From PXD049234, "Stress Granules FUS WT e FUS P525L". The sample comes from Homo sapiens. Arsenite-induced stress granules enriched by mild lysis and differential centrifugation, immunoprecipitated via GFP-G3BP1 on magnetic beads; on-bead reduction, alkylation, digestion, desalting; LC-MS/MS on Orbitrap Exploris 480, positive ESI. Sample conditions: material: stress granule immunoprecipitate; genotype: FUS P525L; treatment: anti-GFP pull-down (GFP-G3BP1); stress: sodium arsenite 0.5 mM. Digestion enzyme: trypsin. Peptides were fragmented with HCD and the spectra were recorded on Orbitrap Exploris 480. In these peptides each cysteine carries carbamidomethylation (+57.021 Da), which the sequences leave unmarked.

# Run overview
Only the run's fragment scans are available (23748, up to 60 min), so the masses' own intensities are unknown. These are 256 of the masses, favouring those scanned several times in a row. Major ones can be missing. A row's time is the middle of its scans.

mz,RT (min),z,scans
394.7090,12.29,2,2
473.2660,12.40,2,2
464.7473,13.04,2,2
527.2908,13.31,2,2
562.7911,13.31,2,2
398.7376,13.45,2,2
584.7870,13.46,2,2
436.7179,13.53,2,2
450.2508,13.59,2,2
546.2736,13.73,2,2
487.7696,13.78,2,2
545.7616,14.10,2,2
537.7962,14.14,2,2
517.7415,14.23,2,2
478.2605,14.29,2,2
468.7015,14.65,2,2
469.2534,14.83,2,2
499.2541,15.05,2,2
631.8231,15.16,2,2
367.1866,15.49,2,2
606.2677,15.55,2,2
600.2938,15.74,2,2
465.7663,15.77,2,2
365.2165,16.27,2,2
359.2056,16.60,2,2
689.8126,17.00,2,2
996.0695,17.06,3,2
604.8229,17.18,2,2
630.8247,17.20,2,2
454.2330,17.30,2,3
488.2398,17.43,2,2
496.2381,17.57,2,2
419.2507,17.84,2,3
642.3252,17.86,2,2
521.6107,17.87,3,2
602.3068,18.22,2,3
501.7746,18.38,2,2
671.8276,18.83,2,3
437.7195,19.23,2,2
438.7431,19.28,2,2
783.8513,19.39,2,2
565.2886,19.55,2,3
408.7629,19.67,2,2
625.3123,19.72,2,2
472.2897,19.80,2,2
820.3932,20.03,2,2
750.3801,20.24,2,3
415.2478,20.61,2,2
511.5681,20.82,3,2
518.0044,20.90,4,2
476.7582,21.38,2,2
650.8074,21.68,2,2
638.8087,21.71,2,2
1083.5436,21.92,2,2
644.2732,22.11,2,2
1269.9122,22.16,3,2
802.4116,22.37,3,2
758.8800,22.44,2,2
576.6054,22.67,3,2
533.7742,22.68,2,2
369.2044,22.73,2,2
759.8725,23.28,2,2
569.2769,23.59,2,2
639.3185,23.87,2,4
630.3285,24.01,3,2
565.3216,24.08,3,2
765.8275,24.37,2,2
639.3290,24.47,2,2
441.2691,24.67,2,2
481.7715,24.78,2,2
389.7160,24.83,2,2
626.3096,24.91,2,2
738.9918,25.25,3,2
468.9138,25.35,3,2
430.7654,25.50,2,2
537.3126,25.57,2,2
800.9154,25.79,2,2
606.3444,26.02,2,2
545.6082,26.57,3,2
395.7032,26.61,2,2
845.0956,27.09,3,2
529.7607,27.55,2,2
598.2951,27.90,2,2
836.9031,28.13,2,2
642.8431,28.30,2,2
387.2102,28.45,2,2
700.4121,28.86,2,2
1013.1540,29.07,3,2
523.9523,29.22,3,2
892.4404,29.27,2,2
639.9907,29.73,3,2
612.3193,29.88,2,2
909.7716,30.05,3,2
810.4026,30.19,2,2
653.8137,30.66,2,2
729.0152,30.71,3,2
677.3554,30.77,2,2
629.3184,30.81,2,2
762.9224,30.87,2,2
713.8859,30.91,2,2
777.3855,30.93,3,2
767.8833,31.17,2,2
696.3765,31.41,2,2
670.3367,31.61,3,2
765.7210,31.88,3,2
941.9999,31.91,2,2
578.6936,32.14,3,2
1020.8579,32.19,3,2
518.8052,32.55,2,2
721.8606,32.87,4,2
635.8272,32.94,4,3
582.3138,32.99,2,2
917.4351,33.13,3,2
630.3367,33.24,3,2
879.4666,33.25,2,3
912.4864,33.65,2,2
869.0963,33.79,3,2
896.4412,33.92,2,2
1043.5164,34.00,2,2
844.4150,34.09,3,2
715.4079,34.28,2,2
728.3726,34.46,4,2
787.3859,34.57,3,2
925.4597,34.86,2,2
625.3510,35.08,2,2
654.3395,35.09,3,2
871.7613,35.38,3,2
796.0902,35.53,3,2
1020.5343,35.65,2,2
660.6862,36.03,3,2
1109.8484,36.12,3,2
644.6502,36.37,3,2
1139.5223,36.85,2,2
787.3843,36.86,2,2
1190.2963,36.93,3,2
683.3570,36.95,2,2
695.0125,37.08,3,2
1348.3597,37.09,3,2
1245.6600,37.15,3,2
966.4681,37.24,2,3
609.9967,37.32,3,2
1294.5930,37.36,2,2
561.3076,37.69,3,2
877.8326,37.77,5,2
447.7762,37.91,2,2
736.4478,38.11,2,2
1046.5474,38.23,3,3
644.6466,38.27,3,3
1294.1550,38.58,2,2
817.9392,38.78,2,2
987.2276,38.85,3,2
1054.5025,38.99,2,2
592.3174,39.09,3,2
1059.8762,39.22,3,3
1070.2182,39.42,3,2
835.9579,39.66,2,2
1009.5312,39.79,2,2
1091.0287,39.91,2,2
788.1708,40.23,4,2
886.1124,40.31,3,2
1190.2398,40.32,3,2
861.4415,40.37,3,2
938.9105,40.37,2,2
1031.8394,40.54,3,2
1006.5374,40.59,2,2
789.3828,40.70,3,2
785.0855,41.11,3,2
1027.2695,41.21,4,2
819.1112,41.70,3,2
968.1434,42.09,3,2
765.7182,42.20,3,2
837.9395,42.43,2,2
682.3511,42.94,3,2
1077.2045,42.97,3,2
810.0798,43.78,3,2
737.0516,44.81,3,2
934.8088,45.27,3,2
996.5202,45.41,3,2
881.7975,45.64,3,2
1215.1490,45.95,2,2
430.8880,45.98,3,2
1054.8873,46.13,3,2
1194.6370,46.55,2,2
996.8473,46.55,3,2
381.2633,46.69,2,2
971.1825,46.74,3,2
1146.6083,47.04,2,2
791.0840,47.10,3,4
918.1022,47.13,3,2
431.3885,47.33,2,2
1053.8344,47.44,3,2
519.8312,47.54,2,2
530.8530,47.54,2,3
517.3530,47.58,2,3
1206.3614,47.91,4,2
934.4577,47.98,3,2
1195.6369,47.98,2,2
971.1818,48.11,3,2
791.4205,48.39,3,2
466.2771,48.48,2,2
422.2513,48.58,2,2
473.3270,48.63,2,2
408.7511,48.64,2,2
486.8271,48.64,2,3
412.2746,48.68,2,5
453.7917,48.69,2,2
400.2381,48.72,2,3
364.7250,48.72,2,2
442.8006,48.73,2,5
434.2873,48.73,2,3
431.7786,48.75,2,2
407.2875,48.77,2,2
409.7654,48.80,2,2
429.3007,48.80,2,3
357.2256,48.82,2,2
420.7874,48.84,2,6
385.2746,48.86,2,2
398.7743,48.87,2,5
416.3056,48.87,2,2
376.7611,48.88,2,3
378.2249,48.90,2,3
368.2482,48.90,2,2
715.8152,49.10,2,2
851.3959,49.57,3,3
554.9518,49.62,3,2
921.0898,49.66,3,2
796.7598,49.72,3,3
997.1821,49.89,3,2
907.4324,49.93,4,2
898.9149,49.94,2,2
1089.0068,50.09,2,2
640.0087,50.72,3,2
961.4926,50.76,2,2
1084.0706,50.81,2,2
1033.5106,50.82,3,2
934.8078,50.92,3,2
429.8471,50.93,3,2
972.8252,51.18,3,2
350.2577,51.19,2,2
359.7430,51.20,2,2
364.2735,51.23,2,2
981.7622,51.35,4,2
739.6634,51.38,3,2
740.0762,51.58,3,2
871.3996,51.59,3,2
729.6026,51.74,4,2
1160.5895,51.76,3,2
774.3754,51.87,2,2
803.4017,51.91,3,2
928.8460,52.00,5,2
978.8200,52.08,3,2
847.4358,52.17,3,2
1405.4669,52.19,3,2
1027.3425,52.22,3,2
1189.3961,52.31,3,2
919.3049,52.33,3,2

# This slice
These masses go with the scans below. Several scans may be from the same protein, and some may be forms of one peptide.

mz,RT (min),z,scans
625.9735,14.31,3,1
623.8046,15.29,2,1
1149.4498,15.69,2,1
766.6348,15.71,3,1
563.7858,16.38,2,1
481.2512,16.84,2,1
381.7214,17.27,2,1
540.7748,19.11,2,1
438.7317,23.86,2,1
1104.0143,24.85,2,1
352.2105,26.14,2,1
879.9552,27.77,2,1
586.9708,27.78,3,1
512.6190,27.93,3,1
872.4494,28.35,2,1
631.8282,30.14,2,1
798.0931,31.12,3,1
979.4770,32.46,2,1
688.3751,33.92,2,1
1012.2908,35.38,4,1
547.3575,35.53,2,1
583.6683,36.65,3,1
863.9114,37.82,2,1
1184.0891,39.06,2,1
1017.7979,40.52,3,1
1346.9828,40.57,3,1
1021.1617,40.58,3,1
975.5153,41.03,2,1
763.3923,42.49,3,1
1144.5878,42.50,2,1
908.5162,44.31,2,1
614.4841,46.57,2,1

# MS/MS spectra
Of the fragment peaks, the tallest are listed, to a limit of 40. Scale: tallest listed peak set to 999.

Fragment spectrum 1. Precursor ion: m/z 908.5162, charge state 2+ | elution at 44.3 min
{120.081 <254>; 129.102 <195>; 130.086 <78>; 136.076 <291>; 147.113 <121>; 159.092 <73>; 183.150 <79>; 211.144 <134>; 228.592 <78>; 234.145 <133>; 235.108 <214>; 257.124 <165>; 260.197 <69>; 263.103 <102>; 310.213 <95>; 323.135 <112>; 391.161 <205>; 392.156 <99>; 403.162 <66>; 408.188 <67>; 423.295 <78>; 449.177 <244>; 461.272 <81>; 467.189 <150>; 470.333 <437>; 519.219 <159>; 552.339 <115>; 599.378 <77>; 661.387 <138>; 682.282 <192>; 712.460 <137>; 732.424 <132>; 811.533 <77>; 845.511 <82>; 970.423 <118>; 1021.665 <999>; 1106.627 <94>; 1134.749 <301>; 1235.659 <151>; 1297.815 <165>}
Peak identities:
- imm F, 120.081
- y1-H2O+, 129.102
- y1-NH3+, 130.086
- imm Y, 136.076
- y1+, 147.113
- int(LP-CO), 183.150
- int(LP), 211.144
- a2+, 235.108
- int(QQ), 257.124
- y2+, 260.197
- b2+, 263.103
- int(PLV), 310.213
- b3+, 391.161
- int(LPLV), 423.295
- y4+, 470.333
- b4+, 519.219
- int(PLVIE), 552.339
- y5+, 599.378
- b5+, 682.282
- y6+, 712.460
- y7+, 811.533
- y9+, 1021.665
- y10+, 1134.749
- y11+, 1297.815
Leading candidate: DFQQYLPLVIEPLIK [0.99]
Protein: Ran-binding protein 6 (RANBP6, O60518)

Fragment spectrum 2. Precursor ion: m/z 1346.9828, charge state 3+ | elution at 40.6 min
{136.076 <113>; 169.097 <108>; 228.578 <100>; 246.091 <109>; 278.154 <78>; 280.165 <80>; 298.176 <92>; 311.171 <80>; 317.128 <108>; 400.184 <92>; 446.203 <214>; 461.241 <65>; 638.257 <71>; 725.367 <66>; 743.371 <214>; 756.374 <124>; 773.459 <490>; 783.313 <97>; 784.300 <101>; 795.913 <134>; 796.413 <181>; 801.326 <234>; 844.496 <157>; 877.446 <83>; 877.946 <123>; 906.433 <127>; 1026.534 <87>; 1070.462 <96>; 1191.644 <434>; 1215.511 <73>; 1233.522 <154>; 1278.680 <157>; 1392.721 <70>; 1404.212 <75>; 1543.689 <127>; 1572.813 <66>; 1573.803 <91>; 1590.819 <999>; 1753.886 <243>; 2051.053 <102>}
Peak identities:
- imm Y, 136.076
- int(PA), 169.097
- b2+, 246.091
- y2+, 278.154
- int(PSL-H2O), 280.165
- int(PSL), 298.176
- int(PAAA), 311.171
- b3+, 317.128
- int(PTNS), 400.184
- int(PAYN), 446.203
- int(PSLY), 461.241
- b6+, 638.257
- y7+, 773.459
- b7-H2O+, 783.313
- b7-NH3+, 784.300
- y15++, 795.913
- y15++ 13C, 796.413
- b7+, 801.326
- y8+, 844.496
- y16++, 877.446
- y16++ 13C, 877.946
- b10+, 1070.462
- y11+, 1191.644
- b11-H2O+, 1215.511
- b11+, 1233.522
- y12+, 1278.680
- y13+, 1392.721
- b15+, 1543.689
- y15-H2O+, 1572.813
- y15-NH3+, 1573.803
- y15+, 1590.819
- y16+, 1753.886
- y19+, 2051.053
Leading candidate: NMAYTGYPTAYPAAAPAYNPSLYPTNSPSYAPATLLMK [0.90]
Protein: Isoform 2 of Protein FAM168A (FAM168A, Q92567-2) (or a close relative)

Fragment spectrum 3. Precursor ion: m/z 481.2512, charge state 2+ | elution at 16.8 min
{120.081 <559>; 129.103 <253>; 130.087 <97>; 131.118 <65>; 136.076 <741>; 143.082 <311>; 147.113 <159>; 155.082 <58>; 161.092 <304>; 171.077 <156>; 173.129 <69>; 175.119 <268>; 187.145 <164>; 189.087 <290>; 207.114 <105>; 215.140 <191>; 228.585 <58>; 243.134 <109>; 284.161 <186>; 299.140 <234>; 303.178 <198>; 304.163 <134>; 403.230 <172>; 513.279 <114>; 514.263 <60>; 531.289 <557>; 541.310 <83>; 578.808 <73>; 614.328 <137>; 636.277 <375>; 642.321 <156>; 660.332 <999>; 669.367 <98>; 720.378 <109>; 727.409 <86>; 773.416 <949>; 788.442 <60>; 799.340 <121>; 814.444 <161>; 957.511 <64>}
Peak identities:
- a2+, 161.092
- b2-H2O+, 171.077
- y1+, 175.119
- int(TL-CO), 187.145
- b2+, 189.087
- int(TL), 215.140
- int(LE), 243.134
- b3-H2O+, 284.161
- y2+, 304.163
- y3+, 403.230
- y4-H2O+, 513.279
- y4-NH3+, 514.263
- y4+, 531.289
- y5-H2O+, 642.321
- y5+, 660.332
- y6+, 773.416
Leading candidate: STLEQVER [0.99]
Protein: Centrosome-associated protein CEP250 (CEP250, Q9BV73)

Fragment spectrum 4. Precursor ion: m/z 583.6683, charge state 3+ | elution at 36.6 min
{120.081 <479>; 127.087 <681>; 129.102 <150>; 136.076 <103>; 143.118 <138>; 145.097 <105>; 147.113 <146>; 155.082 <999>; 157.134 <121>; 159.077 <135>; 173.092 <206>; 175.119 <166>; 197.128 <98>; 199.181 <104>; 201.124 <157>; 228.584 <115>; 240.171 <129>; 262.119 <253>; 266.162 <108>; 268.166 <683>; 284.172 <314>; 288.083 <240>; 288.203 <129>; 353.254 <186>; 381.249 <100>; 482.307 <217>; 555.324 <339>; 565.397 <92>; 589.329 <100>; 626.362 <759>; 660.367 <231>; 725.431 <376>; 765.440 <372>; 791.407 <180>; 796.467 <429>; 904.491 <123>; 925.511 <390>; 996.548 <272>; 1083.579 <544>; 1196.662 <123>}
Peak identities:
- a2+, 127.087
- y1-H2O+, 129.102
- int(TA-CO), 145.097
- y1+, 147.113
- b2+, 155.082
- int(SA), 159.077
- int(TA), 173.092
- int(LS), 201.124
- a3+, 240.171
- y2-H2O+, 266.162
- b3+, 268.166
- y2+, 284.172
- a4+, 353.254
- b4+, 381.249
- y5+, 555.324
- y6+, 626.362
- y7+, 725.431
- y8+, 796.467
- y9+, 925.511
- y10+, 996.548
- y11+, 1083.579
- y12+, 1196.662
Leading candidate: GPLLTALSAEAVASALHK [0.99]
Protein: Centrosome-associated protein CEP250 (CEP250, Q9BV73)

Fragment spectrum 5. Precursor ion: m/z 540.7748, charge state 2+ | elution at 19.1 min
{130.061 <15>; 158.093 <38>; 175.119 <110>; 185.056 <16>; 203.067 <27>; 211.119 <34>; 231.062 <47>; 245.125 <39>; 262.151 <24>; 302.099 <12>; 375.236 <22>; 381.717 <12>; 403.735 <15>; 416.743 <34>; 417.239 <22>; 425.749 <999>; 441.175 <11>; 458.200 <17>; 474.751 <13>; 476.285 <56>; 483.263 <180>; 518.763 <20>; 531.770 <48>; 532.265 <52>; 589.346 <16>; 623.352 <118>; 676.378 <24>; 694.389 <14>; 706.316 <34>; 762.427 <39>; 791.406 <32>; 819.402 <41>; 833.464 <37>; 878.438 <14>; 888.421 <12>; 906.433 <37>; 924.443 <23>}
Peak identities:
- y1-NH3+, 158.093
- y1+, 175.119
- y2-NH3+, 245.125
- y2+, 262.151
- y3+, 375.236
- precursor-H2O++, 531.770
- precursor-NH3++, 532.265
- b6+, 706.316
- a7+, 791.406
- b7+, 819.402
- a8+, 878.438
- b8-H2O+, 888.421
- b8+, 906.433
Leading candidate: FARSDELSR [0.65]
Protein: Krueppel-like factor 11 (KLF11, O14901) (or a close relative), if the peptide is right

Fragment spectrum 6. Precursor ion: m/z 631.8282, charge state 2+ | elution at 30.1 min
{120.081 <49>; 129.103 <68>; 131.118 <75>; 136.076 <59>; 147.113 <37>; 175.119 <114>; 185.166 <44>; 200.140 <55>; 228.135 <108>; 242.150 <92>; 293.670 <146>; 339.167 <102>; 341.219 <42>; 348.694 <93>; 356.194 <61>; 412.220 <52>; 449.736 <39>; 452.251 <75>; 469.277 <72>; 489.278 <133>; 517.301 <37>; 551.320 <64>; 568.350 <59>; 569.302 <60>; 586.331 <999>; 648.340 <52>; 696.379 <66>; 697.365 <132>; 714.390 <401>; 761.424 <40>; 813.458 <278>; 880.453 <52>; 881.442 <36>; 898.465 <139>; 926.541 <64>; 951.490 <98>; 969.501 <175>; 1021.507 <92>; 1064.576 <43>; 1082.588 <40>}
Peak identities:
- y1-H2O+, 129.103
- y1+, 147.113
- y2-H2O+, 200.140
- b2+, 242.150
- y5+, 517.301
- y6+, 648.340
- y7+, 761.424
- y9+, 1021.507
Leading candidate: LQEMLMGLEAK [0.90]
Protein: Centrosome-associated protein CEP250 (CEP250, Q9BV73)

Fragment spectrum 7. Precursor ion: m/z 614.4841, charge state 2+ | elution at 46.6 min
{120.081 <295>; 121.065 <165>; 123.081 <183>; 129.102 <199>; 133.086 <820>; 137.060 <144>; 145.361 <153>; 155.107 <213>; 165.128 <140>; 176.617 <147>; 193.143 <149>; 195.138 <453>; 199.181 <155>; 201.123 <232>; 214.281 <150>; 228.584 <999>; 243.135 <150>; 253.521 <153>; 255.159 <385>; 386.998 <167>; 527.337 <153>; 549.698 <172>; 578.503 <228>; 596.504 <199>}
Peak identities: no ion series assigned
Leading candidate: no peptide assigned

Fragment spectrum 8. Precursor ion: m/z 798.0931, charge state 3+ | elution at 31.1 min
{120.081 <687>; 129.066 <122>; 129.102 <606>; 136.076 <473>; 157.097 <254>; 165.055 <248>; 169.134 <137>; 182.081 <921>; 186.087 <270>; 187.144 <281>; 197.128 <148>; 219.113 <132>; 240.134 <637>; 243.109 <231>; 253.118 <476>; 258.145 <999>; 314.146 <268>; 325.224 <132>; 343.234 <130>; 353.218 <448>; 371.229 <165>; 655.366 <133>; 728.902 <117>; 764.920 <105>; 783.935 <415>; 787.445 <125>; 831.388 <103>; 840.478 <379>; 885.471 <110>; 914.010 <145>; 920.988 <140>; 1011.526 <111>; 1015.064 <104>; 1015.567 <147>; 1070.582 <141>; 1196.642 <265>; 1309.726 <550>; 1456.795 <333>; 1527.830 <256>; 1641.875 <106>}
Peak identities:
- imm F, 120.081
- int(AG), 129.066
- a2+, 129.102
- imm Y, 136.076
- b2+, 157.097
- int(PV-CO), 169.134
- y1+, 182.081
- int(GQ), 186.087
- int(PV), 197.128
- int(FA), 219.113
- b3-H2O+, 240.134
- int(GGQ), 243.109
- y2+, 253.118
- b3+, 258.145
- int(AGGQ), 314.146
- a4+, 343.234
- b4-H2O+, 353.218
- b4+, 371.229
- b15++, 783.935
- b7+, 787.445
- b16++, 840.478
- b17++, 914.010
- y19++, 1011.526
- b21++, 1070.582
- precursor++, 1196.642
Leading candidate: GVTIPYRPKPSSSPVIFAGGQAY [0.90]
Protein: a variant or close relative of Poly(rC)-binding protein 2 (PCBP2, Q15366)

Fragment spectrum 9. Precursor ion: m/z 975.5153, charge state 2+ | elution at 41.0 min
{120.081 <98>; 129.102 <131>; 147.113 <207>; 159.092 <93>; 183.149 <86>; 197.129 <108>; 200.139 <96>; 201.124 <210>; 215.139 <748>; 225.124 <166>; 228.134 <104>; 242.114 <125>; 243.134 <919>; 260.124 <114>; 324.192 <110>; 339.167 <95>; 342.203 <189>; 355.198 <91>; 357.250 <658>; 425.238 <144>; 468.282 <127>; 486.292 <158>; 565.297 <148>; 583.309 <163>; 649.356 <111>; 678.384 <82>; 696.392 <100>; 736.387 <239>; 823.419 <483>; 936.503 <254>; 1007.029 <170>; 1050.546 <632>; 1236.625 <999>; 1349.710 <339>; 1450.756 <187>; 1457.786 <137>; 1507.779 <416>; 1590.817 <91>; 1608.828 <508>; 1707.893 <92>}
Peak identities:
- y1-H2O+, 129.102
- y1+, 147.113
- imm W, 159.092
- int(NL-CO), 200.139
- int(VT), 201.124
- a2+, 215.139
- b2-H2O+, 225.124
- int(NL), 228.134
- int(TGT-H2O), 242.114
- b2+, 243.134
- int(TGT), 260.124
- b3-H2O+, 324.192
- b3+, 342.203
- y3+, 357.250
- b4-H2O+, 425.238
- y4-H2O+, 468.282
- y4+, 486.292
- b6-H2O+, 583.309
- y5+, 649.356
- b7-H2O+, 696.392
- y6+, 736.387
- y7+, 823.419
- y8+, 936.503
- y9+, 1050.546
- y10+, 1236.625
- y11+, 1349.710
- y12+, 1450.756
- y13+, 1507.779
- y14-H2O+, 1590.817
- y14+, 1608.828
- y15+, 1707.893
Leading candidate: ELVTGTLWNLSSYEPLK [0.99]
Protein: Splicing regulator ARVCF (ARVCF, O00192)

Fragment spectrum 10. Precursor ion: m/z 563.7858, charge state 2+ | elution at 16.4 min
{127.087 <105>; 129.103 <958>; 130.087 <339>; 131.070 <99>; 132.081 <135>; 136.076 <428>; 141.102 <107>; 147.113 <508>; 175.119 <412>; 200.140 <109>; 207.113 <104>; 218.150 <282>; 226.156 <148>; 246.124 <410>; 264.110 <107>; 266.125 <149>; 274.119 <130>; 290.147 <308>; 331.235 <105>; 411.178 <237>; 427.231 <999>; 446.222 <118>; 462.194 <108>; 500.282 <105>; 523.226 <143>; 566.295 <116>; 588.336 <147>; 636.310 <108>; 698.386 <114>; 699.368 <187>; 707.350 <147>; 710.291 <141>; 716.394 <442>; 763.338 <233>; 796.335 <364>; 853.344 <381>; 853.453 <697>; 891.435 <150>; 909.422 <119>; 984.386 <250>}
Peak identities:
- y1-H2O+, 129.103
- y1-NH3+, 130.087
- y1+, 147.113
- y2-H2O+, 200.140
- y2+, 218.150
- a2+, 246.124
- int(HQ), 266.125
- b2+, 274.119
- y3+, 331.235
- b3+, 411.178
- y7++, 427.231
- int(HQQE), 523.226
- y5+, 588.336
- y6-H2O+, 698.386
- y6-NH3+, 699.368
- y6+, 716.394
- b6+, 796.335
- y7+, 853.453
- b7+, 909.422
Leading candidate: SWHQQELAK [0.99]
Protein: Centrosome-associated protein CEP250 (CEP250, Q9BV73)
Likely interfering peptide: APKPDGPGGGPGGSHMGGNYGDDR/4 at m/z 564.00, with y1+ 175.119, y2+ 290.147, y4+ 462.194, b6+ 566.295, y8+ 853.344, y9+ 984.386

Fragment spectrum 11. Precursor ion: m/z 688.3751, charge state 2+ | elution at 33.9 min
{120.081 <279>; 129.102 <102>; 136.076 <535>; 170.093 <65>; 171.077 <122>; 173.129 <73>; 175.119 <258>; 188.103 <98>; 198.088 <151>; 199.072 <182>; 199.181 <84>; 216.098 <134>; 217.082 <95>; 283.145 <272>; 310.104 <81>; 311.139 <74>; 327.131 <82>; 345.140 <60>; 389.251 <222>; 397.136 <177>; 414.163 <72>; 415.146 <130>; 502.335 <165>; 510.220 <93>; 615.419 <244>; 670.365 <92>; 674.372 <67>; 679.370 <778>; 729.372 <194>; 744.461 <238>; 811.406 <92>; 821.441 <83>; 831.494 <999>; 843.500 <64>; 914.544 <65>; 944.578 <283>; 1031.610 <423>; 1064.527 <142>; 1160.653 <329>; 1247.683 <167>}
Peak identities:
- y1+, 175.119
- a2+, 188.103
- b2-H2O+, 198.088
- b2-NH3+, 199.072
- b2+, 216.098
- int(SE), 217.082
- b3-H2O+, 327.131
- b3+, 345.140
- y3+, 389.251
- b4-H2O+, 414.163
- b4-NH3+, 415.146
- y4+, 502.335
- y5+, 615.419
- precursor-H2O++, 679.370
- y6+, 744.461
- y7+, 831.494
- y8+, 944.578
- y9+, 1031.610
- y10+, 1160.653
- y11+, 1247.683
Leading candidate: QSESLSELITLR [0.99]
Protein: Centrosome-associated protein CEP250 (CEP250, Q9BV73)

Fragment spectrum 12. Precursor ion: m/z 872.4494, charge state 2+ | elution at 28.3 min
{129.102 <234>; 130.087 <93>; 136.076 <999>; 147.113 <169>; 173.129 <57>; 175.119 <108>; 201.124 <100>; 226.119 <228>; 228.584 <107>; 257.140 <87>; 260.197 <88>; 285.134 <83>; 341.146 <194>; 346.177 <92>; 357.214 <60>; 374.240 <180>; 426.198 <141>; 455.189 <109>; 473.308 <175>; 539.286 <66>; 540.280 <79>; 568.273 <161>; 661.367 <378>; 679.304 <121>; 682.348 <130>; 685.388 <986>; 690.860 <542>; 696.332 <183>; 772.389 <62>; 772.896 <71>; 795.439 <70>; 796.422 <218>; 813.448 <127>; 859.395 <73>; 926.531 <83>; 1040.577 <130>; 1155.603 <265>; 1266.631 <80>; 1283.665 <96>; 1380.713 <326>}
Peak identities:
- y1-H2O+, 129.102
- y1-NH3+, 130.087
- imm Y, 136.076
- y1+, 147.113
- a2+, 173.129
- b2+, 201.124
- int(PQ), 226.119
- y2+, 260.197
- int(PQD), 341.146
- b3-H2O+, 346.177
- y3-NH3+, 357.214
- y3+, 374.240
- int(PDVN), 426.198
- int(PQDN), 455.189
- y4+, 473.308
- int(PDVNL), 539.286
- int(PQDNL), 568.273
- y12-NH3++, 682.348
- y6+, 685.388
- y12++, 690.860
- int(PQDNLQ), 696.332
- y13++, 772.389
- y13++ 13C, 772.896
- y7-H2O+, 795.439
- y7-NH3+, 796.422
- y7+, 813.448
- y8+, 926.531
- y9+, 1040.577
- y10+, 1155.603
- y11-NH3+, 1266.631
- y11+, 1283.665
- y12+, 1380.713
Leading candidate: LSYPQDNLQPDVNLK [0.99]
Protein: Flap endonuclease GEN homolog 1 (GEN1, Q17RS7)

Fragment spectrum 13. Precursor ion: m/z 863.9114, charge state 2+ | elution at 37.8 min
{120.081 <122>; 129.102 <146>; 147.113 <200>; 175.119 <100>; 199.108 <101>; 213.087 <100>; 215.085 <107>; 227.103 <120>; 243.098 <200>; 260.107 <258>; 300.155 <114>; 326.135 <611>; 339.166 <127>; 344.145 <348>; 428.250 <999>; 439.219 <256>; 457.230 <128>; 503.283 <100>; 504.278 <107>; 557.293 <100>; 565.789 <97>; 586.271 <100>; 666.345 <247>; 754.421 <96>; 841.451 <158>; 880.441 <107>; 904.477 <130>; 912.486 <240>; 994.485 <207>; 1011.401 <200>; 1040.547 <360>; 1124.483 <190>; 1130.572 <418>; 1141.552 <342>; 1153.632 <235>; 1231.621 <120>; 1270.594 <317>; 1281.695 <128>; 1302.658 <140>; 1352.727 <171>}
Peak identities:
- imm F, 120.081
- y1-H2O+, 129.102
- y1+, 147.113
- b2+, 243.098
- b3-H2O+, 326.135
- b3+, 344.145
- b4-H2O+, 439.219
- b4+, 457.230
- y4+, 503.283
- b5+, 586.271
- y5+, 666.345
- y7+, 880.441
- y8+, 994.485
- y9+, 1141.552
- y10+, 1270.594
Leading candidate: (+42.01)-AETLEFNDVYQEVK [0.99]
Protein: FACT complex subunit SSRP1 (SSRP1, Q08945)
Likely interfering peptide: SNHEEEVADLLAQIQASHITVER/3 at m/z 863.77, with y1+ 175.119, y4+ 504.278, y6+ 754.421, y7+ 841.451, y8+ 912.486, b9+ 1011.401, y9+ 1040.547, b10+ 1124.483, y10+ 1153.632, y11+ 1281.695, y12+ 1352.727

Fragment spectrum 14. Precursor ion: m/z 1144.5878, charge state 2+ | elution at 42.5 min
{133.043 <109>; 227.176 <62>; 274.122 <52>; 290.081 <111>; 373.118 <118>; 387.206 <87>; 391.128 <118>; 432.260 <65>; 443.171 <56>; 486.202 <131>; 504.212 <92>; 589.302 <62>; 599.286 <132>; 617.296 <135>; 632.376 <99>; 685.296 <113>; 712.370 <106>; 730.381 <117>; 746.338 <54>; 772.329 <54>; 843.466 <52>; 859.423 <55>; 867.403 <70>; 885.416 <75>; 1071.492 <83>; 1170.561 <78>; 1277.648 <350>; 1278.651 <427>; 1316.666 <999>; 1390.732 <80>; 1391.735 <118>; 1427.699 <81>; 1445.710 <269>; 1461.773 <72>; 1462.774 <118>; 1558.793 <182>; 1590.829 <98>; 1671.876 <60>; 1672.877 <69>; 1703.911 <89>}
Peak identities:
- imm C(cam), 133.043
- b2+, 227.176
- int(LC), 274.122
- int(CE), 290.081
- int(CET-H2O), 373.118
- b3+, 387.206
- int(CET), 391.128
- y3+, 432.260
- int(PGCQ), 443.171
- int(LCET), 504.212
- a5+, 589.302
- b5-H2O+, 599.286
- b5+, 617.296
- y5+, 632.376
- int(PGCQLE), 685.296
- b6-H2O+, 712.370
- b6+, 730.381
- b7+, 843.466
- y11+, 1316.666
- y12-H2O+, 1427.699
- y12+, 1445.710
- y13+, 1558.793
- y14+, 1671.876
- y14+ 13C, 1672.877
Leading candidate: LLCETLLEPGCQLESLWVK [0.90]
Protein: Ribonuclease inhibitor (RNH1, P13489)

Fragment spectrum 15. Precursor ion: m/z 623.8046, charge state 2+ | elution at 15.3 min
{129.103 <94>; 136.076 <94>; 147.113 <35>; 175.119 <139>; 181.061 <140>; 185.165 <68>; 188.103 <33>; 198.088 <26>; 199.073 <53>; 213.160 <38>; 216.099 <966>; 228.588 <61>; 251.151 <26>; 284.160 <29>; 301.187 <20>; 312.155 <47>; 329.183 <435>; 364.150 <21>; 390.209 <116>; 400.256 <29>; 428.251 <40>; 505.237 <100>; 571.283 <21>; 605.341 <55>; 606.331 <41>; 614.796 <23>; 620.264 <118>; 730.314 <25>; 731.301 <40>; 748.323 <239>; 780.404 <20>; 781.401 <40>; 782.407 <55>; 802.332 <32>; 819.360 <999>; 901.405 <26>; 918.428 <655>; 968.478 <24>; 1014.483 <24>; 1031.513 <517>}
Peak identities:
- y1+, 175.119
- int(LV-CO), 185.165
- a2+, 188.103
- b2-H2O+, 198.088
- b2-NH3+, 199.073
- int(LV), 213.160
- b2+, 216.099
- a3+, 301.187
- b3-NH3+, 312.155
- b3+, 329.183
- y3+, 390.209
- a4+, 400.256
- b4+, 428.251
- y4+, 505.237
- y10-H2O++, 571.283
- precursor-H2O++, 614.796
- y5+, 620.264
- y6-H2O+, 730.314
- y6-NH3+, 731.301
- y6+, 748.323
- y7-NH3+, 802.332
- y7+, 819.360
- y8-NH3+, 901.405
- y8+, 918.428
- y9-NH3+, 1014.483
- y9+, 1031.513
Leading candidate: SQLVAQDDSQR [0.99]
Protein: Centrosome-associated protein CEP250 (CEP250, Q9BV73)

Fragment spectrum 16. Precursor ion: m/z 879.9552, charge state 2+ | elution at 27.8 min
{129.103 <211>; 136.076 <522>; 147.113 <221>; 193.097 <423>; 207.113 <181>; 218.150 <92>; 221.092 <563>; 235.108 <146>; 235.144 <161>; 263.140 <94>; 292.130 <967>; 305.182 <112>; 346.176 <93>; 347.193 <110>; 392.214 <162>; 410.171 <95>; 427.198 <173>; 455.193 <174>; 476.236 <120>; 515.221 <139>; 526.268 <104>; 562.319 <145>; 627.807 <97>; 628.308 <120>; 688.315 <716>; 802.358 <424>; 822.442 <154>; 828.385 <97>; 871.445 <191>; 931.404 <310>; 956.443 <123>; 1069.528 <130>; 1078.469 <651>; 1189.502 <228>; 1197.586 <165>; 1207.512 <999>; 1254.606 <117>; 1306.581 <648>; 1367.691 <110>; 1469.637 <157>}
Peak identities:
- y1-H2O+, 129.103
- y1+, 147.113
- y2+, 218.150
- y3+, 305.182
- y4+, 392.214
- b4+, 515.221
- b9-H2O++, 526.268
- y6+, 562.319
- b11++, 627.807
- b5+, 628.308
- y15++, 822.442
- b7+, 828.385
- precursor-NH3++, 871.445
- b8+, 956.443
- b9+, 1069.528
- b10+, 1197.586
- b11+, 1254.606
- b12+, 1367.691
Leading candidate: DRQDLAEQLQGLSSAK [0.99]
Protein: Centrosome-associated protein CEP250 (CEP250, Q9BV73)

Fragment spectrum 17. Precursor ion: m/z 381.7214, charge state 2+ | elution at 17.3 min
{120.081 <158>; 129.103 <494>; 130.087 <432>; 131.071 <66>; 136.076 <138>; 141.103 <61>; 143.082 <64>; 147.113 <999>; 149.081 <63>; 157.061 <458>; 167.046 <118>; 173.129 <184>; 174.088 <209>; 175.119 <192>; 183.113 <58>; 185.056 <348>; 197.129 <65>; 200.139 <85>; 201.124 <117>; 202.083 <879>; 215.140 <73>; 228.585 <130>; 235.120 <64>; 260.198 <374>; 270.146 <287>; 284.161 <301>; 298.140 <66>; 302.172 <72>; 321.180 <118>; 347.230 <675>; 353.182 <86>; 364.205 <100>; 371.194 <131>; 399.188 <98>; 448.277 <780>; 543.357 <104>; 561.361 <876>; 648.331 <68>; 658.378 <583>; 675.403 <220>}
Peak identities:
- y1-H2O+, 129.103
- y1-NH3+, 130.087
- y1+, 147.113
- int(SL-CO), 173.129
- a2+, 174.088
- int(SL-H2O), 183.113
- b2-NH3+, 185.056
- int(LT-H2O), 197.129
- int(SL), 201.124
- b2+, 202.083
- int(LT), 215.140
- y2+, 260.198
- int(LTS-H2O), 284.161
- b3-NH3+, 298.140
- int(LTS), 302.172
- y3+, 347.230
- b4-NH3+, 399.188
- y4+, 448.277
- y5-H2O+, 543.357
- y5+, 561.361
- y6-NH3+, 658.378
- y6+, 675.403
Leading candidate: SNLTSLK [0.99]
Protein: Centrosomal protein of 68 kDa (CEP68, Q76N32)

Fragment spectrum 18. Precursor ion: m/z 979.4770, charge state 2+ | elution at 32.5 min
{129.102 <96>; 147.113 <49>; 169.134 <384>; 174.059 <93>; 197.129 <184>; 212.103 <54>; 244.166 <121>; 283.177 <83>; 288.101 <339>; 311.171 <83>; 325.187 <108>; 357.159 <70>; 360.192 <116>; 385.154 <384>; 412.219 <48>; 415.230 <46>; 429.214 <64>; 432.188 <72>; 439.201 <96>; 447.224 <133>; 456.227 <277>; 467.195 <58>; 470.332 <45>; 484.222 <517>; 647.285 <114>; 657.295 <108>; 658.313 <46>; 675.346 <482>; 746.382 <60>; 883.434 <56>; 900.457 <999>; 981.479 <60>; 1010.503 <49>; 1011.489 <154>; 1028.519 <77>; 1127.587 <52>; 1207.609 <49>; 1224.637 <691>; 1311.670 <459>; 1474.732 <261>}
Peak identities:
- y1-H2O+, 129.102
- y1+, 147.113
- int(PV-CO), 169.134
- b1+, 174.059
- int(PV), 197.129
- int(NP), 212.103
- y2+, 244.166
- b2+, 288.101
- int(NPV), 311.171
- int(PVQ), 325.187
- a3+, 357.159
- int(PVY), 360.192
- b3+, 385.154
- int(SPVQ), 412.219
- y4+, 415.230
- int(PYGN), 432.188
- int(PVYS), 447.224
- a4+, 456.227
- b4-NH3+, 467.195
- b4+, 484.222
- b5+, 647.285
- y6-NH3+, 658.313
- y6+, 675.346
- y7+, 746.382
- y9-NH3+, 883.434
- y9+, 900.457
- y10-NH3+, 1011.489
- y10+, 1028.519
- y11+, 1127.587
- y12-NH3+, 1207.609
- y12+, 1224.637
- y13+, 1311.670
- y14+, 1474.732
Leading candidate: (+42.01)-MNPVYSPVQPGAPYGNPK [0.99]
Protein: Isoform 2 of Protein FAM168A (FAM168A, Q92567-2) (or a close relative)

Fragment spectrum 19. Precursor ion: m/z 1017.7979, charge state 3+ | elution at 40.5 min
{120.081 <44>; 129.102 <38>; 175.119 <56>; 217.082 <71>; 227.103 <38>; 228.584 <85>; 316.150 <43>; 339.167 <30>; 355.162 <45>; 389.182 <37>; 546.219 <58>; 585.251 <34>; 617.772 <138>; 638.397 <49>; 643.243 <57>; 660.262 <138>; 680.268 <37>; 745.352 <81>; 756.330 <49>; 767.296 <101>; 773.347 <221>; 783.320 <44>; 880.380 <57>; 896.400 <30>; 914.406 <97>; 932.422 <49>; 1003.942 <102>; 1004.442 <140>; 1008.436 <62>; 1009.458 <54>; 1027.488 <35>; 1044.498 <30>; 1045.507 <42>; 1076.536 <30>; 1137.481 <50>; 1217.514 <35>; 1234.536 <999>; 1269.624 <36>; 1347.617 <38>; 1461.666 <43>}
Peak identities:
- imm F, 120.081
- y1+, 175.119
- b2+, 217.082
- int(PE), 227.103
- b3+, 316.150
- int(PEQ), 355.162
- int(PDGFE), 546.219
- y10++, 617.772
- int(PDGFEN), 660.262
- y5+, 680.268
- y6+, 767.296
- y7+, 880.380
- b9-H2O+, 914.406
- b9+, 932.422
- y17++, 1003.942
- y17++ 13C, 1004.442
- y8+, 1008.436
- b10-H2O+, 1027.488
- b10+, 1045.507
- y9+, 1137.481
- y10-NH3+, 1217.514
- y10+, 1234.536
- y11+, 1347.617
- b14+, 1461.666
Leading candidate: SEVESELSAIPDGFENIPEQLSCESER [0.99]
Protein: Flap endonuclease GEN homolog 1 (GEN1, Q17RS7)

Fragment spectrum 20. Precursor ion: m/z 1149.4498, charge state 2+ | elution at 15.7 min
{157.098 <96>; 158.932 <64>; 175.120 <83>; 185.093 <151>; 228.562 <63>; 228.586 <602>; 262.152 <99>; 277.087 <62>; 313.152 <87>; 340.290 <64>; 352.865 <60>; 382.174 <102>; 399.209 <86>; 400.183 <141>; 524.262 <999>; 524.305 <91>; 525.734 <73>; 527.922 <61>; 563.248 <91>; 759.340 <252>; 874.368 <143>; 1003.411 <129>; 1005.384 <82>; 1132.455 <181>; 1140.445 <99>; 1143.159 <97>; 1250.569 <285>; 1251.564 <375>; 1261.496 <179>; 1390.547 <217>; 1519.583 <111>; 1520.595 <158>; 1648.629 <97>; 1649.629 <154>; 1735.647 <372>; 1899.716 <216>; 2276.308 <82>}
Peak identities:
- a2+, 157.098
- y1+, 175.120
- b2+, 185.093
- y2+, 262.152
- int(PSQ), 313.152
- b4-H2O+, 382.174
- y3+, 399.209
- b4+, 400.183
- b5+, 563.248
- y7+, 759.340
- y8+, 874.368
- y9+, 1003.411
- y17-NH3++, 1005.384
- y10+, 1132.455
- precursor-H2O++, 1140.445
- y11+, 1261.496
- y12+, 1390.547
- y13+, 1519.583
- y13+ 13C, 1520.595
- y14+, 1648.629
- y14+ 13C, 1649.629
- y15+, 1735.647
Leading candidate: SPSQYSEEEEEEDSGSEHSR [0.99]
Protein: G patch domain-containing protein 8 (GPATCH8, Q9UKJ3)

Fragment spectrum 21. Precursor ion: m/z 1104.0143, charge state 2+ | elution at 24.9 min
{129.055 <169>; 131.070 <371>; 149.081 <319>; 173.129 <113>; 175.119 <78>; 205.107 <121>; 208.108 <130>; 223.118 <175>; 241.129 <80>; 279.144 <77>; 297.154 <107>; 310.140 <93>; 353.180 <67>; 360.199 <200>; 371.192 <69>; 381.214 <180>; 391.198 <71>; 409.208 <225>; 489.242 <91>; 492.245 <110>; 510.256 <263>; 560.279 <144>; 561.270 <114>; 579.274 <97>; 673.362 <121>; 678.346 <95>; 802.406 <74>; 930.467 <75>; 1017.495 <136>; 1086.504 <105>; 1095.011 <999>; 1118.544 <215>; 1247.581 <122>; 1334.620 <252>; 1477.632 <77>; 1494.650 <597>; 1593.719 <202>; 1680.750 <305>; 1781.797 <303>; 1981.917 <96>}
Peak identities:
- y1+, 175.119
- b2-H2O+, 208.108
- b3-NH3+, 310.140
- int(QEL-H2O), 353.180
- y3+, 360.199
- int(QEL), 371.192
- b4-NH3+, 409.208
- y4+, 489.242
- b5-NH3+, 510.256
- y5+, 560.279
- y6+, 673.362
- y7+, 802.406
- y8+, 930.467
- y9+, 1017.495
- precursor-H2O++, 1095.011
- y10+, 1118.544
- y11+, 1247.581
- y12+, 1334.620
- y13-NH3+, 1477.632
- y13+, 1494.650
- y14+, 1593.719
- y15+, 1680.750
- y16+, 1781.797
- y18+, 1981.917
Leading candidate: QPTVTSVCSETSQELAEGQR [0.99]
Protein: PDZ and LIM domain protein 5 (PDLIM5, Q96HC4)

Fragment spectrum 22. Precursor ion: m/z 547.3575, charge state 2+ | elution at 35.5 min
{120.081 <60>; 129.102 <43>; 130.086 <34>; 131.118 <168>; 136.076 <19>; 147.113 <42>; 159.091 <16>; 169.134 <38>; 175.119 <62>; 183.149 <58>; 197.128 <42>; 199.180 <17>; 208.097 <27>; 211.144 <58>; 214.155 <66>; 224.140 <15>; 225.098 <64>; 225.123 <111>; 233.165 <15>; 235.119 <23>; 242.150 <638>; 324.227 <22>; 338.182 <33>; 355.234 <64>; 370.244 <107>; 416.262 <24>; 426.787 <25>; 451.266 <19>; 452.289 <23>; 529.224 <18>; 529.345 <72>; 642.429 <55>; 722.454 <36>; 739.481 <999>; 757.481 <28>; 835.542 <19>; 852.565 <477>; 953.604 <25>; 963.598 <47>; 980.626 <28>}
Peak identities:
- y1+, 175.119
- int(LP-CO), 183.149
- int(LP), 211.144
- a2+, 214.155
- b2-H2O+, 224.140
- b2-NH3+, 225.123
- b2+, 242.150
- int(LPI), 324.227
- b3+, 355.234
- y6++, 370.244
- y3+, 416.262
- y7++, 426.787
- b4+, 452.289
- y4+, 529.345
- y5+, 642.429
- y6-NH3+, 722.454
- y6+, 739.481
- y7-NH3+, 835.542
- y7+, 852.565
- y8-NH3+, 963.598
- y8+, 980.626
Leading candidate: IQLPIIQLR [0.99]
Protein: Inhibitor of nuclear factor kappa-B kinase subunit alpha (CHUK, O15111)

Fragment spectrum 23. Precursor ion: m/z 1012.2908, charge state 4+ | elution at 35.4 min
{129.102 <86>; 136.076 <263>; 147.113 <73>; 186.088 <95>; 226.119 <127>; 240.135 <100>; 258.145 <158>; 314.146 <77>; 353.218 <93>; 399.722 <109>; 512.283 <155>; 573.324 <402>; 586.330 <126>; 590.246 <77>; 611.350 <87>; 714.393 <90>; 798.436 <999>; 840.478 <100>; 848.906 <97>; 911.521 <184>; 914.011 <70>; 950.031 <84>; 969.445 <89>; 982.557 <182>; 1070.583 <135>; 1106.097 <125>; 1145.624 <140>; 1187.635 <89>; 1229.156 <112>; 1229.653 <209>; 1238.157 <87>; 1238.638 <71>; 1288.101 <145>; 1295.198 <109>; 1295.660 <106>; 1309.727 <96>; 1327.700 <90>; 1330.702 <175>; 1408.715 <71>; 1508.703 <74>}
Against scan 8, this peptide measures about 1653.88 Da heavier. The peaks in common include scan 8's b3+, b16++, b17++ and b21++.
Peak identities:
- a2+, 129.102
- imm Y, 136.076
- y1+, 147.113
- int(GQ), 186.088
- int(PQ), 226.119
- b3-H2O+, 240.135
- b3+, 258.145
- int(QGQ), 314.146
- b4-H2O+, 353.218
- y7++, 399.722
- y5+, 573.324
- y7+, 798.436
- b16++, 840.478
- y8+, 911.521
- b17++, 914.011
- y9+, 982.557
- b21++, 1070.583
- b22++, 1106.097
- y10+, 1145.624
- b23++, 1187.635
- b24-H2O++, 1229.156
- b24-NH3++, 1229.653
- b24++, 1238.157
- y12+, 1330.702
Leading candidate: GVTIPYRPKPSSSPVIFAGGQAYTIQGQYAIPQPDLTK [0.90]
Protein: a variant or close relative of Poly(rC)-binding protein 2 (PCBP2, Q15366)

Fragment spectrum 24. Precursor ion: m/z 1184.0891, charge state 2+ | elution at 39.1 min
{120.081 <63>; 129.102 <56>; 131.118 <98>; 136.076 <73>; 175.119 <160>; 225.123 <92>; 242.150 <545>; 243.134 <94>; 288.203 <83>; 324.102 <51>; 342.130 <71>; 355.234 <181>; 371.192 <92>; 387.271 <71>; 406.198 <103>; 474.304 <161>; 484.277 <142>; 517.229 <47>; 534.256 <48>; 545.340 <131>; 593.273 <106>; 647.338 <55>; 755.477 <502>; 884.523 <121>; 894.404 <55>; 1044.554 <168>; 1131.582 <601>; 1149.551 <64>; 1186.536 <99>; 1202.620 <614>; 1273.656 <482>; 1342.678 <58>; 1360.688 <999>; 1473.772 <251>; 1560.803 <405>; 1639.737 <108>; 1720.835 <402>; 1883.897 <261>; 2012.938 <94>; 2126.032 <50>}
Peak identities:
- imm Y, 136.076
- y1+, 175.119
- b2-NH3+, 225.123
- b2+, 242.150
- int(LE), 243.134
- y2+, 288.203
- int(YC), 324.102
- b3+, 355.234
- int(QLE), 371.192
- y3+, 387.271
- int(LEY), 406.198
- y4+, 474.304
- b4+, 484.277
- int(QLEY), 534.256
- y5+, 545.340
- b5+, 647.338
- y7+, 755.477
- y8+, 884.523
- b7+, 894.404
- y9+, 1044.554
- y10+, 1131.582
- y11+, 1202.620
- y12+, 1273.656
- y13-H2O+, 1342.678
- y13+, 1360.688
- y14+, 1473.772
- y15+, 1560.803
- y16+, 1720.835
- y17+, 1883.897
- y18+, 2012.938
- y19+, 2126.032
Leading candidate: LQLEYCSLSAASCEPLASVLR [0.99]
Protein: Ribonuclease inhibitor (RNH1, P13489)

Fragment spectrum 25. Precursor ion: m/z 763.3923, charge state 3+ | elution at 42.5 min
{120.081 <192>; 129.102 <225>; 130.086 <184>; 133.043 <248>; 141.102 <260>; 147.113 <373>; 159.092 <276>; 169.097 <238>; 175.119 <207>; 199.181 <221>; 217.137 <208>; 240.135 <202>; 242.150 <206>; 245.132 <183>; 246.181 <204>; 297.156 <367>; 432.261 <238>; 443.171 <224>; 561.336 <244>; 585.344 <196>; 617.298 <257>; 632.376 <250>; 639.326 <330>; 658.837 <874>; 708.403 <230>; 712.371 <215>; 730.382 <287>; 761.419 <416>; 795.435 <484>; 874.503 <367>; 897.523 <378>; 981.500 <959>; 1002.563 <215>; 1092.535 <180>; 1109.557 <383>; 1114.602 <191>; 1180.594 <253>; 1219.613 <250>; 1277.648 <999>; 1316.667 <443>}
The same neutral mass as scan 14, at another charge and at about the same time. Shared peaks include scan 14's b5+, b6+, y3+, y5+ and y11+.
Peak identities:
- y1-H2O+, 129.102
- y1-NH3+, 130.086
- imm C(cam), 133.043
- y1+, 147.113
- imm W, 159.092
- a2+, 199.181
- int(QL), 242.150
- y2+, 246.181
- y3+, 432.261
- int(PGCQ), 443.171
- b5+, 617.298
- y5+, 632.376
- y11++, 658.837
- b6-H2O+, 712.371
- b6+, 730.382
- y6+, 761.419
- y7+, 874.503
- y8+, 1002.563
- y10+, 1219.613
- y11+, 1316.667
Leading candidate: LLCETLLEPGCQLESLWVK [0.99]
Protein: Ribonuclease inhibitor (RNH1, P13489)
Likely interfering peptide: MLLQVLQALPAQGESFTTLAR/3 at m/z 763.09, with y1+ 175.119, b2+ 245.132, y5+ 561.336, b5+ 585.344, y6+ 708.403, y7+ 795.435, b8+ 897.523, y9+ 981.500, y10+ 1109.557, y11+ 1180.594, y12+ 1277.648

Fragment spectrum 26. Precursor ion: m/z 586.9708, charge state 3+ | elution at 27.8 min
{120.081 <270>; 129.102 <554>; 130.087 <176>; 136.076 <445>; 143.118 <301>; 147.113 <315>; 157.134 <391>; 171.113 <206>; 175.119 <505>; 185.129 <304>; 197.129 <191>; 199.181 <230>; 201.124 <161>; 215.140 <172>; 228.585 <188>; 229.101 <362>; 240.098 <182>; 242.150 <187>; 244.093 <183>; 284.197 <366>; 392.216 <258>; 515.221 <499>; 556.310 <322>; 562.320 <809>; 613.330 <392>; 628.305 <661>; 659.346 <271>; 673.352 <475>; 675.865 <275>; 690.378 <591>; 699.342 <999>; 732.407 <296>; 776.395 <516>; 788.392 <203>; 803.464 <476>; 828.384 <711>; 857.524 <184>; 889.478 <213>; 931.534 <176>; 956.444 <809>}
The same neutral mass as scan 16, in a different charge state and at about the same time. The peaks in common include that scan's b4+, b5+, b7+, b8+, y1+, y4+ and y6+.
Peak identities:
- y1-H2O+, 129.102
- y1-NH3+, 130.087
- int(GL-CO), 143.118
- y1+, 147.113
- int(LA-CO), 157.134
- int(GL), 171.113
- int(LA), 185.129
- y2-NH3+, 201.124
- int(QL), 242.150
- int(QD), 244.093
- y4+, 392.216
- b4+, 515.221
- y6+, 562.320
- b5+, 628.305
- y7-NH3+, 673.352
- y7+, 690.378
- b6+, 699.342
- y8+, 803.464
- b7+, 828.384
- b8+, 956.444
Leading candidate: DRQDLAEQLQGLSSAK [0.99]
Protein: Centrosome-associated protein CEP250 (CEP250, Q9BV73)

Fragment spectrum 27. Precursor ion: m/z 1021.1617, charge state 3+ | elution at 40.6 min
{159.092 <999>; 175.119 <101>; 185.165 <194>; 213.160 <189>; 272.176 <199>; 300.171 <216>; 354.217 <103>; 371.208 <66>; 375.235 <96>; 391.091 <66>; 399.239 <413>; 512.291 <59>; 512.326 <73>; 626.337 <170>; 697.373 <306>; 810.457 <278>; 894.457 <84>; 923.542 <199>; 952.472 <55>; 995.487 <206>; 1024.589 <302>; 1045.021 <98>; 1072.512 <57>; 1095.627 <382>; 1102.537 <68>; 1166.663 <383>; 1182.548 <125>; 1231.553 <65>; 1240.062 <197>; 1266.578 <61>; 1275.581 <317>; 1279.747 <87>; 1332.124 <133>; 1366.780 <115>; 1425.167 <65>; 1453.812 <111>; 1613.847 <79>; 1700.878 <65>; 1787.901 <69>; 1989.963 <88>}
Peak identities:
- imm W, 159.092
- y1+, 175.119
- a2+, 185.165
- b2+, 213.160
- int(LW-CO), 272.176
- int(LW), 300.171
- int(WLA), 371.208
- y3+, 375.235
- int(DCD), 391.091
- b3+, 399.239
- y4+, 512.291
- b4+, 512.326
- y5+, 626.337
- y6+, 697.373
- y7+, 810.457
- y17++, 894.457
- y8+, 923.542
- y19++, 995.487
- y9+, 1024.589
- y20++, 1045.021
- b9+, 1072.512
- y10+, 1095.627
- y21++, 1102.537
- y11+, 1166.663
- y22++, 1182.548
- y23-NH3++, 1231.553
- y23++, 1240.062
- y24-H2O++, 1266.578
- y24++, 1275.581
- y12+, 1279.747
- y25++, 1332.124
- y13+, 1366.780
- y26++, 1425.167
- y14+, 1453.812
- y15+, 1613.847
- y16+, 1700.878
- y17+, 1787.901
- y19+, 1989.963
Leading candidate: VLWLADCDVSDSSCSSLAATLLANHSLR [0.99]
Protein: Ribonuclease inhibitor (RNH1, P13489)

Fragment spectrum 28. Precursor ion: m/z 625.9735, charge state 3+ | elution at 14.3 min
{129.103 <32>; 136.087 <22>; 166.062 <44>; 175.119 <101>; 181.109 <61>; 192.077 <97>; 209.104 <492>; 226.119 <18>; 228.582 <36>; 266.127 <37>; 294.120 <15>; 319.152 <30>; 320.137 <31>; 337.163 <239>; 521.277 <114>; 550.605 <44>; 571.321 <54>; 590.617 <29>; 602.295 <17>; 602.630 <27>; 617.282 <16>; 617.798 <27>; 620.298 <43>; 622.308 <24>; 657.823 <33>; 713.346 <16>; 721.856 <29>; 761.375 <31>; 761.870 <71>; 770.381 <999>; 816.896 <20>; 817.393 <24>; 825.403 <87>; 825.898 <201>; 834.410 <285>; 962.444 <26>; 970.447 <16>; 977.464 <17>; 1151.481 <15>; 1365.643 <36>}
Peak identities:
- y1+, 175.119
- a2+, 181.109
- b2+, 209.104
- int(QP), 226.119
- int(HQ), 266.127
- b3-H2O+, 319.152
- b3-NH3+, 320.137
- b3+, 337.163
- y9++, 521.277
- y5+, 571.321
- y16+++, 602.295
- y16+++ 13C, 602.630
- precursor-NH3+++, 620.298
- y11++, 622.308
- y12++, 657.823
- y13-NH3++, 713.346
- y13++, 721.856
- y14-H2O++, 761.375
- y14-NH3++, 761.870
- y14++, 770.381
- y15-H2O++, 825.403
- y15-NH3++, 825.898
- y15++, 834.410
Leading candidate: AHQPQASDANREPVAER [0.99]
Protein: Centrosomal protein of 68 kDa (CEP68, Q76N32)

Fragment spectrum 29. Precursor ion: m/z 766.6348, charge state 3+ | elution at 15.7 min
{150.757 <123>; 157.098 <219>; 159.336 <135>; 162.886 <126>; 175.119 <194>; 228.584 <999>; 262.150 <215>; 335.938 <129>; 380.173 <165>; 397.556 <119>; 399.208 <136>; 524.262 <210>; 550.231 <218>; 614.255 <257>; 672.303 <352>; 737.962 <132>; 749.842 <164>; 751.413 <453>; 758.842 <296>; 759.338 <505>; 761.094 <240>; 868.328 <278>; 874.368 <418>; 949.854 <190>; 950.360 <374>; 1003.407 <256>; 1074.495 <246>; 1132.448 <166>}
The same neutral mass as scan 20, at another charge and at about the same time. Recurring here: that scan's y1+, y2+, y3+, y7+, y8+, y9+ and y10+.
Peak identities:
- a2+, 157.098
- y1+, 175.119
- y2+, 262.150
- y7++, 380.173
- y3+, 399.208
- y6+, 672.303
- y7+, 759.338
- y15++, 868.328
- y8+, 874.368
- y16++, 949.854
- y16++ 13C, 950.360
- y9+, 1003.407
- y10+, 1132.448
Leading candidate: SPSQYSEEEEEEDSGSEHSR [0.99]
Protein: G patch domain-containing protein 8 (GPATCH8, Q9UKJ3)

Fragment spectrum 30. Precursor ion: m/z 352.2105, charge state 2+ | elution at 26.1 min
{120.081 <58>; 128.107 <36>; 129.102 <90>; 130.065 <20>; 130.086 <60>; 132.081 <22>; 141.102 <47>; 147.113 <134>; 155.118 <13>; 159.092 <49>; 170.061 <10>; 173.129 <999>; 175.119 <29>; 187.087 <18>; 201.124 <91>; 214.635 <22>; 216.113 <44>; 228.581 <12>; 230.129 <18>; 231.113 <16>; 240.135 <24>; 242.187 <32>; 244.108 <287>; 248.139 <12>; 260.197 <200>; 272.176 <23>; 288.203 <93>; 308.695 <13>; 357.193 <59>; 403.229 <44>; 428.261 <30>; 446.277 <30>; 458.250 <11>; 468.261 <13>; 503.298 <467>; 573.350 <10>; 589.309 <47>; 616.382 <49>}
Peak identities: no ion series assigned
Leading candidate: unknown

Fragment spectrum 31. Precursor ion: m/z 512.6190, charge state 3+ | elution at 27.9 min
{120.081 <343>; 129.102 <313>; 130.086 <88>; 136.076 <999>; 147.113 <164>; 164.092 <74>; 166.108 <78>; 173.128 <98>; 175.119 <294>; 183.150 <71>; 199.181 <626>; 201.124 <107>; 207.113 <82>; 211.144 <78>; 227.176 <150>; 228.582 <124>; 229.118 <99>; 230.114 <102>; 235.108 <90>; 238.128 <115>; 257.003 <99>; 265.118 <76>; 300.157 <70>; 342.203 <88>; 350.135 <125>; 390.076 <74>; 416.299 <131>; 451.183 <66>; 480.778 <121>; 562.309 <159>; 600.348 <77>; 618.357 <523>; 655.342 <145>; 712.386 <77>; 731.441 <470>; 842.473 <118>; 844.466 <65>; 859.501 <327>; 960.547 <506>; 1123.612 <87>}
Peak identities:
- imm Y, 136.076
- int(IS-CO), 173.128
- y1+, 175.119
- a2+, 199.181
- int(IS), 201.124
- int(AY-CO), 207.113
- b2+, 227.176
- int(LD), 229.118
- int(TQ), 230.114
- int(AY), 235.108
- int(YT), 265.118
- int(LDA), 300.157
- b3+, 342.203
- int(DAY), 350.135
- y3+, 416.299
- int(DAYT), 451.183
- y8++, 480.778
- y9++, 562.309
- y5-H2O+, 600.348
- y5+, 618.357
- y11++, 655.342
- y6+, 731.441
- y7-NH3+, 842.473
- y7+, 859.501
- y8+, 960.547
- y9+, 1123.612
Leading candidate: LLDAYTQISDLKR [0.99]
Protein: M-phase phosphoprotein 9 (MPHOSPH9, Q99550)

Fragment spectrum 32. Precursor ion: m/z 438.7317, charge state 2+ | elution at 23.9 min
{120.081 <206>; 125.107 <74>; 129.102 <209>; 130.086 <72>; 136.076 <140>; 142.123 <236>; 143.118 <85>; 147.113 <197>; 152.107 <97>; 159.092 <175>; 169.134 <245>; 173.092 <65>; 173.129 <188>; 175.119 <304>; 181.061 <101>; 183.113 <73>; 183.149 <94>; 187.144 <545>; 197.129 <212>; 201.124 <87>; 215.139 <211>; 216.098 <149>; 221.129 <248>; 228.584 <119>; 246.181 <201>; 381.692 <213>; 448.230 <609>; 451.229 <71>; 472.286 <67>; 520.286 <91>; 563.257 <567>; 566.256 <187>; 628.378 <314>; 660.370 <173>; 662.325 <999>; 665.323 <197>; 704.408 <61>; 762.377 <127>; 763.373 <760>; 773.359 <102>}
Peak identities:
- imm W, 159.092
- int(TV-CO), 173.129
- y1+, 175.119
- int(TV-H2O), 183.113
- a2+, 187.144
- b2-H2O+, 197.129
- int(TV), 201.124
- b2+, 215.139
- y3+, 448.230
- y4+, 563.257
- y5+, 662.325
- y6+, 763.373
Leading candidate: LTVDWSR [0.99]
Protein: Centrosome-associated protein CEP250 (CEP250, Q9BV73)

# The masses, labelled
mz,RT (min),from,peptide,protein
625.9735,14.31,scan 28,AHQPQASDANREPVAER,CEP68
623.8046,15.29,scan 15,SQLVAQDDSQR,CEP250
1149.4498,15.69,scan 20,SPSQYSEEEEEEDSGSEHSR,GPATCH8
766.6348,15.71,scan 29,SPSQYSEEEEEEDSGSEHSR,GPATCH8
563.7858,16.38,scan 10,SWHQQELAK,CEP250
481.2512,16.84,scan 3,STLEQVER,CEP250
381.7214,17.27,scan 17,SNLTSLK,CEP68
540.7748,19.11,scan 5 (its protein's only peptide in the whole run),FARSDELSR (uncertain),"KLF11 (or a close relative), if the peptide is right (rests on one peptide)"
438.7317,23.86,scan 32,LTVDWSR,CEP250
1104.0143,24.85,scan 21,QPTVTSVCSETSQELAEGQR,PDLIM5
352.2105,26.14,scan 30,not assigned,-
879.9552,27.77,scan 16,DRQDLAEQLQGLSSAK,CEP250
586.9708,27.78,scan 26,DRQDLAEQLQGLSSAK,CEP250
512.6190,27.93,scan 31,LLDAYTQISDLKR,MPHOSPH9
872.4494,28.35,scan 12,LSYPQDNLQPDVNLK,GEN1
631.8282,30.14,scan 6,LQEMLMGLEAK,CEP250
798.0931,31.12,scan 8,GVTIPYRPKPSSSPVIFAGGQAY,a variant or close relative of PCBP2
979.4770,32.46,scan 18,(+42.01)-MNPVYSPVQPGAPYGNPK,FAM168A (or a close relative)
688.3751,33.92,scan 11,QSESLSELITLR,CEP250
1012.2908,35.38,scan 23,GVTIPYRPKPSSSPVIFAGGQAYTIQGQYAIPQPDLTK,a variant or close relative of PCBP2
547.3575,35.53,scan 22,IQLPIIQLR,CHUK
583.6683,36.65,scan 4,GPLLTALSAEAVASALHK,CEP250
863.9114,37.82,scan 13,(+42.01)-AETLEFNDVYQEVK,SSRP1
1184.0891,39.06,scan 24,LQLEYCSLSAASCEPLASVLR,RNH1
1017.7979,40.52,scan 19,SEVESELSAIPDGFENIPEQLSCESER,GEN1
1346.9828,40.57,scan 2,NMAYTGYPTAYPAAAPAYNPSLYPTNSPSYAPATLLMK,FAM168A (or a close relative)
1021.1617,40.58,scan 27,VLWLADCDVSDSSCSSLAATLLANHSLR,RNH1
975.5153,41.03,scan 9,ELVTGTLWNLSSYEPLK,ARVCF
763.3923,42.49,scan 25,LLCETLLEPGCQLESLWVK,RNH1
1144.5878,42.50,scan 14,LLCETLLEPGCQLESLWVK,RNH1
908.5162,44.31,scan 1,DFQQYLPLVIEPLIK,RANBP6
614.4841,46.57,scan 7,not assigned,-

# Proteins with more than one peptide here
- Scans 2 and 18: 2 peptides of Isoform 2 of Protein FAM168A (FAM168A, Q92567-2). These scans cover residues 1-56 of its 235 residues. Each could also come from a close relative.
- Scans 3, 4, 6, 10, 11, 15, 16, 26 and 32: 8 peptides of Centrosome-associated protein CEP250 (CEP250, Q9BV73). These scans cover residues 141-147, 524-546, 751-766, 867-875, 1017-1027, 1230-1247 and 2298-2305 of its 2442 residues.
- Scans 8 and 23: 2 peptides of Poly(rC)-binding protein 2 (PCBP2, Q15366) or of its close relatives.
- Scans 12 and 19: 2 peptides of Flap endonuclease GEN homolog 1 (GEN1, Q17RS7). These scans cover residues 612-638 and 682-696 of its 908 residues.
- Scans 14, 24, 25 and 27: 3 peptides of Ribonuclease inhibitor (RNH1, P13489). These scans cover residues 147-167, 303-321 and 374-401 of its 461 residues.
- Scans 17 and 28: 2 peptides of Centrosomal protein of 68 kDa (CEP68, Q76N32). These scans cover residues 78-94 and 656-662 of its 757 residues.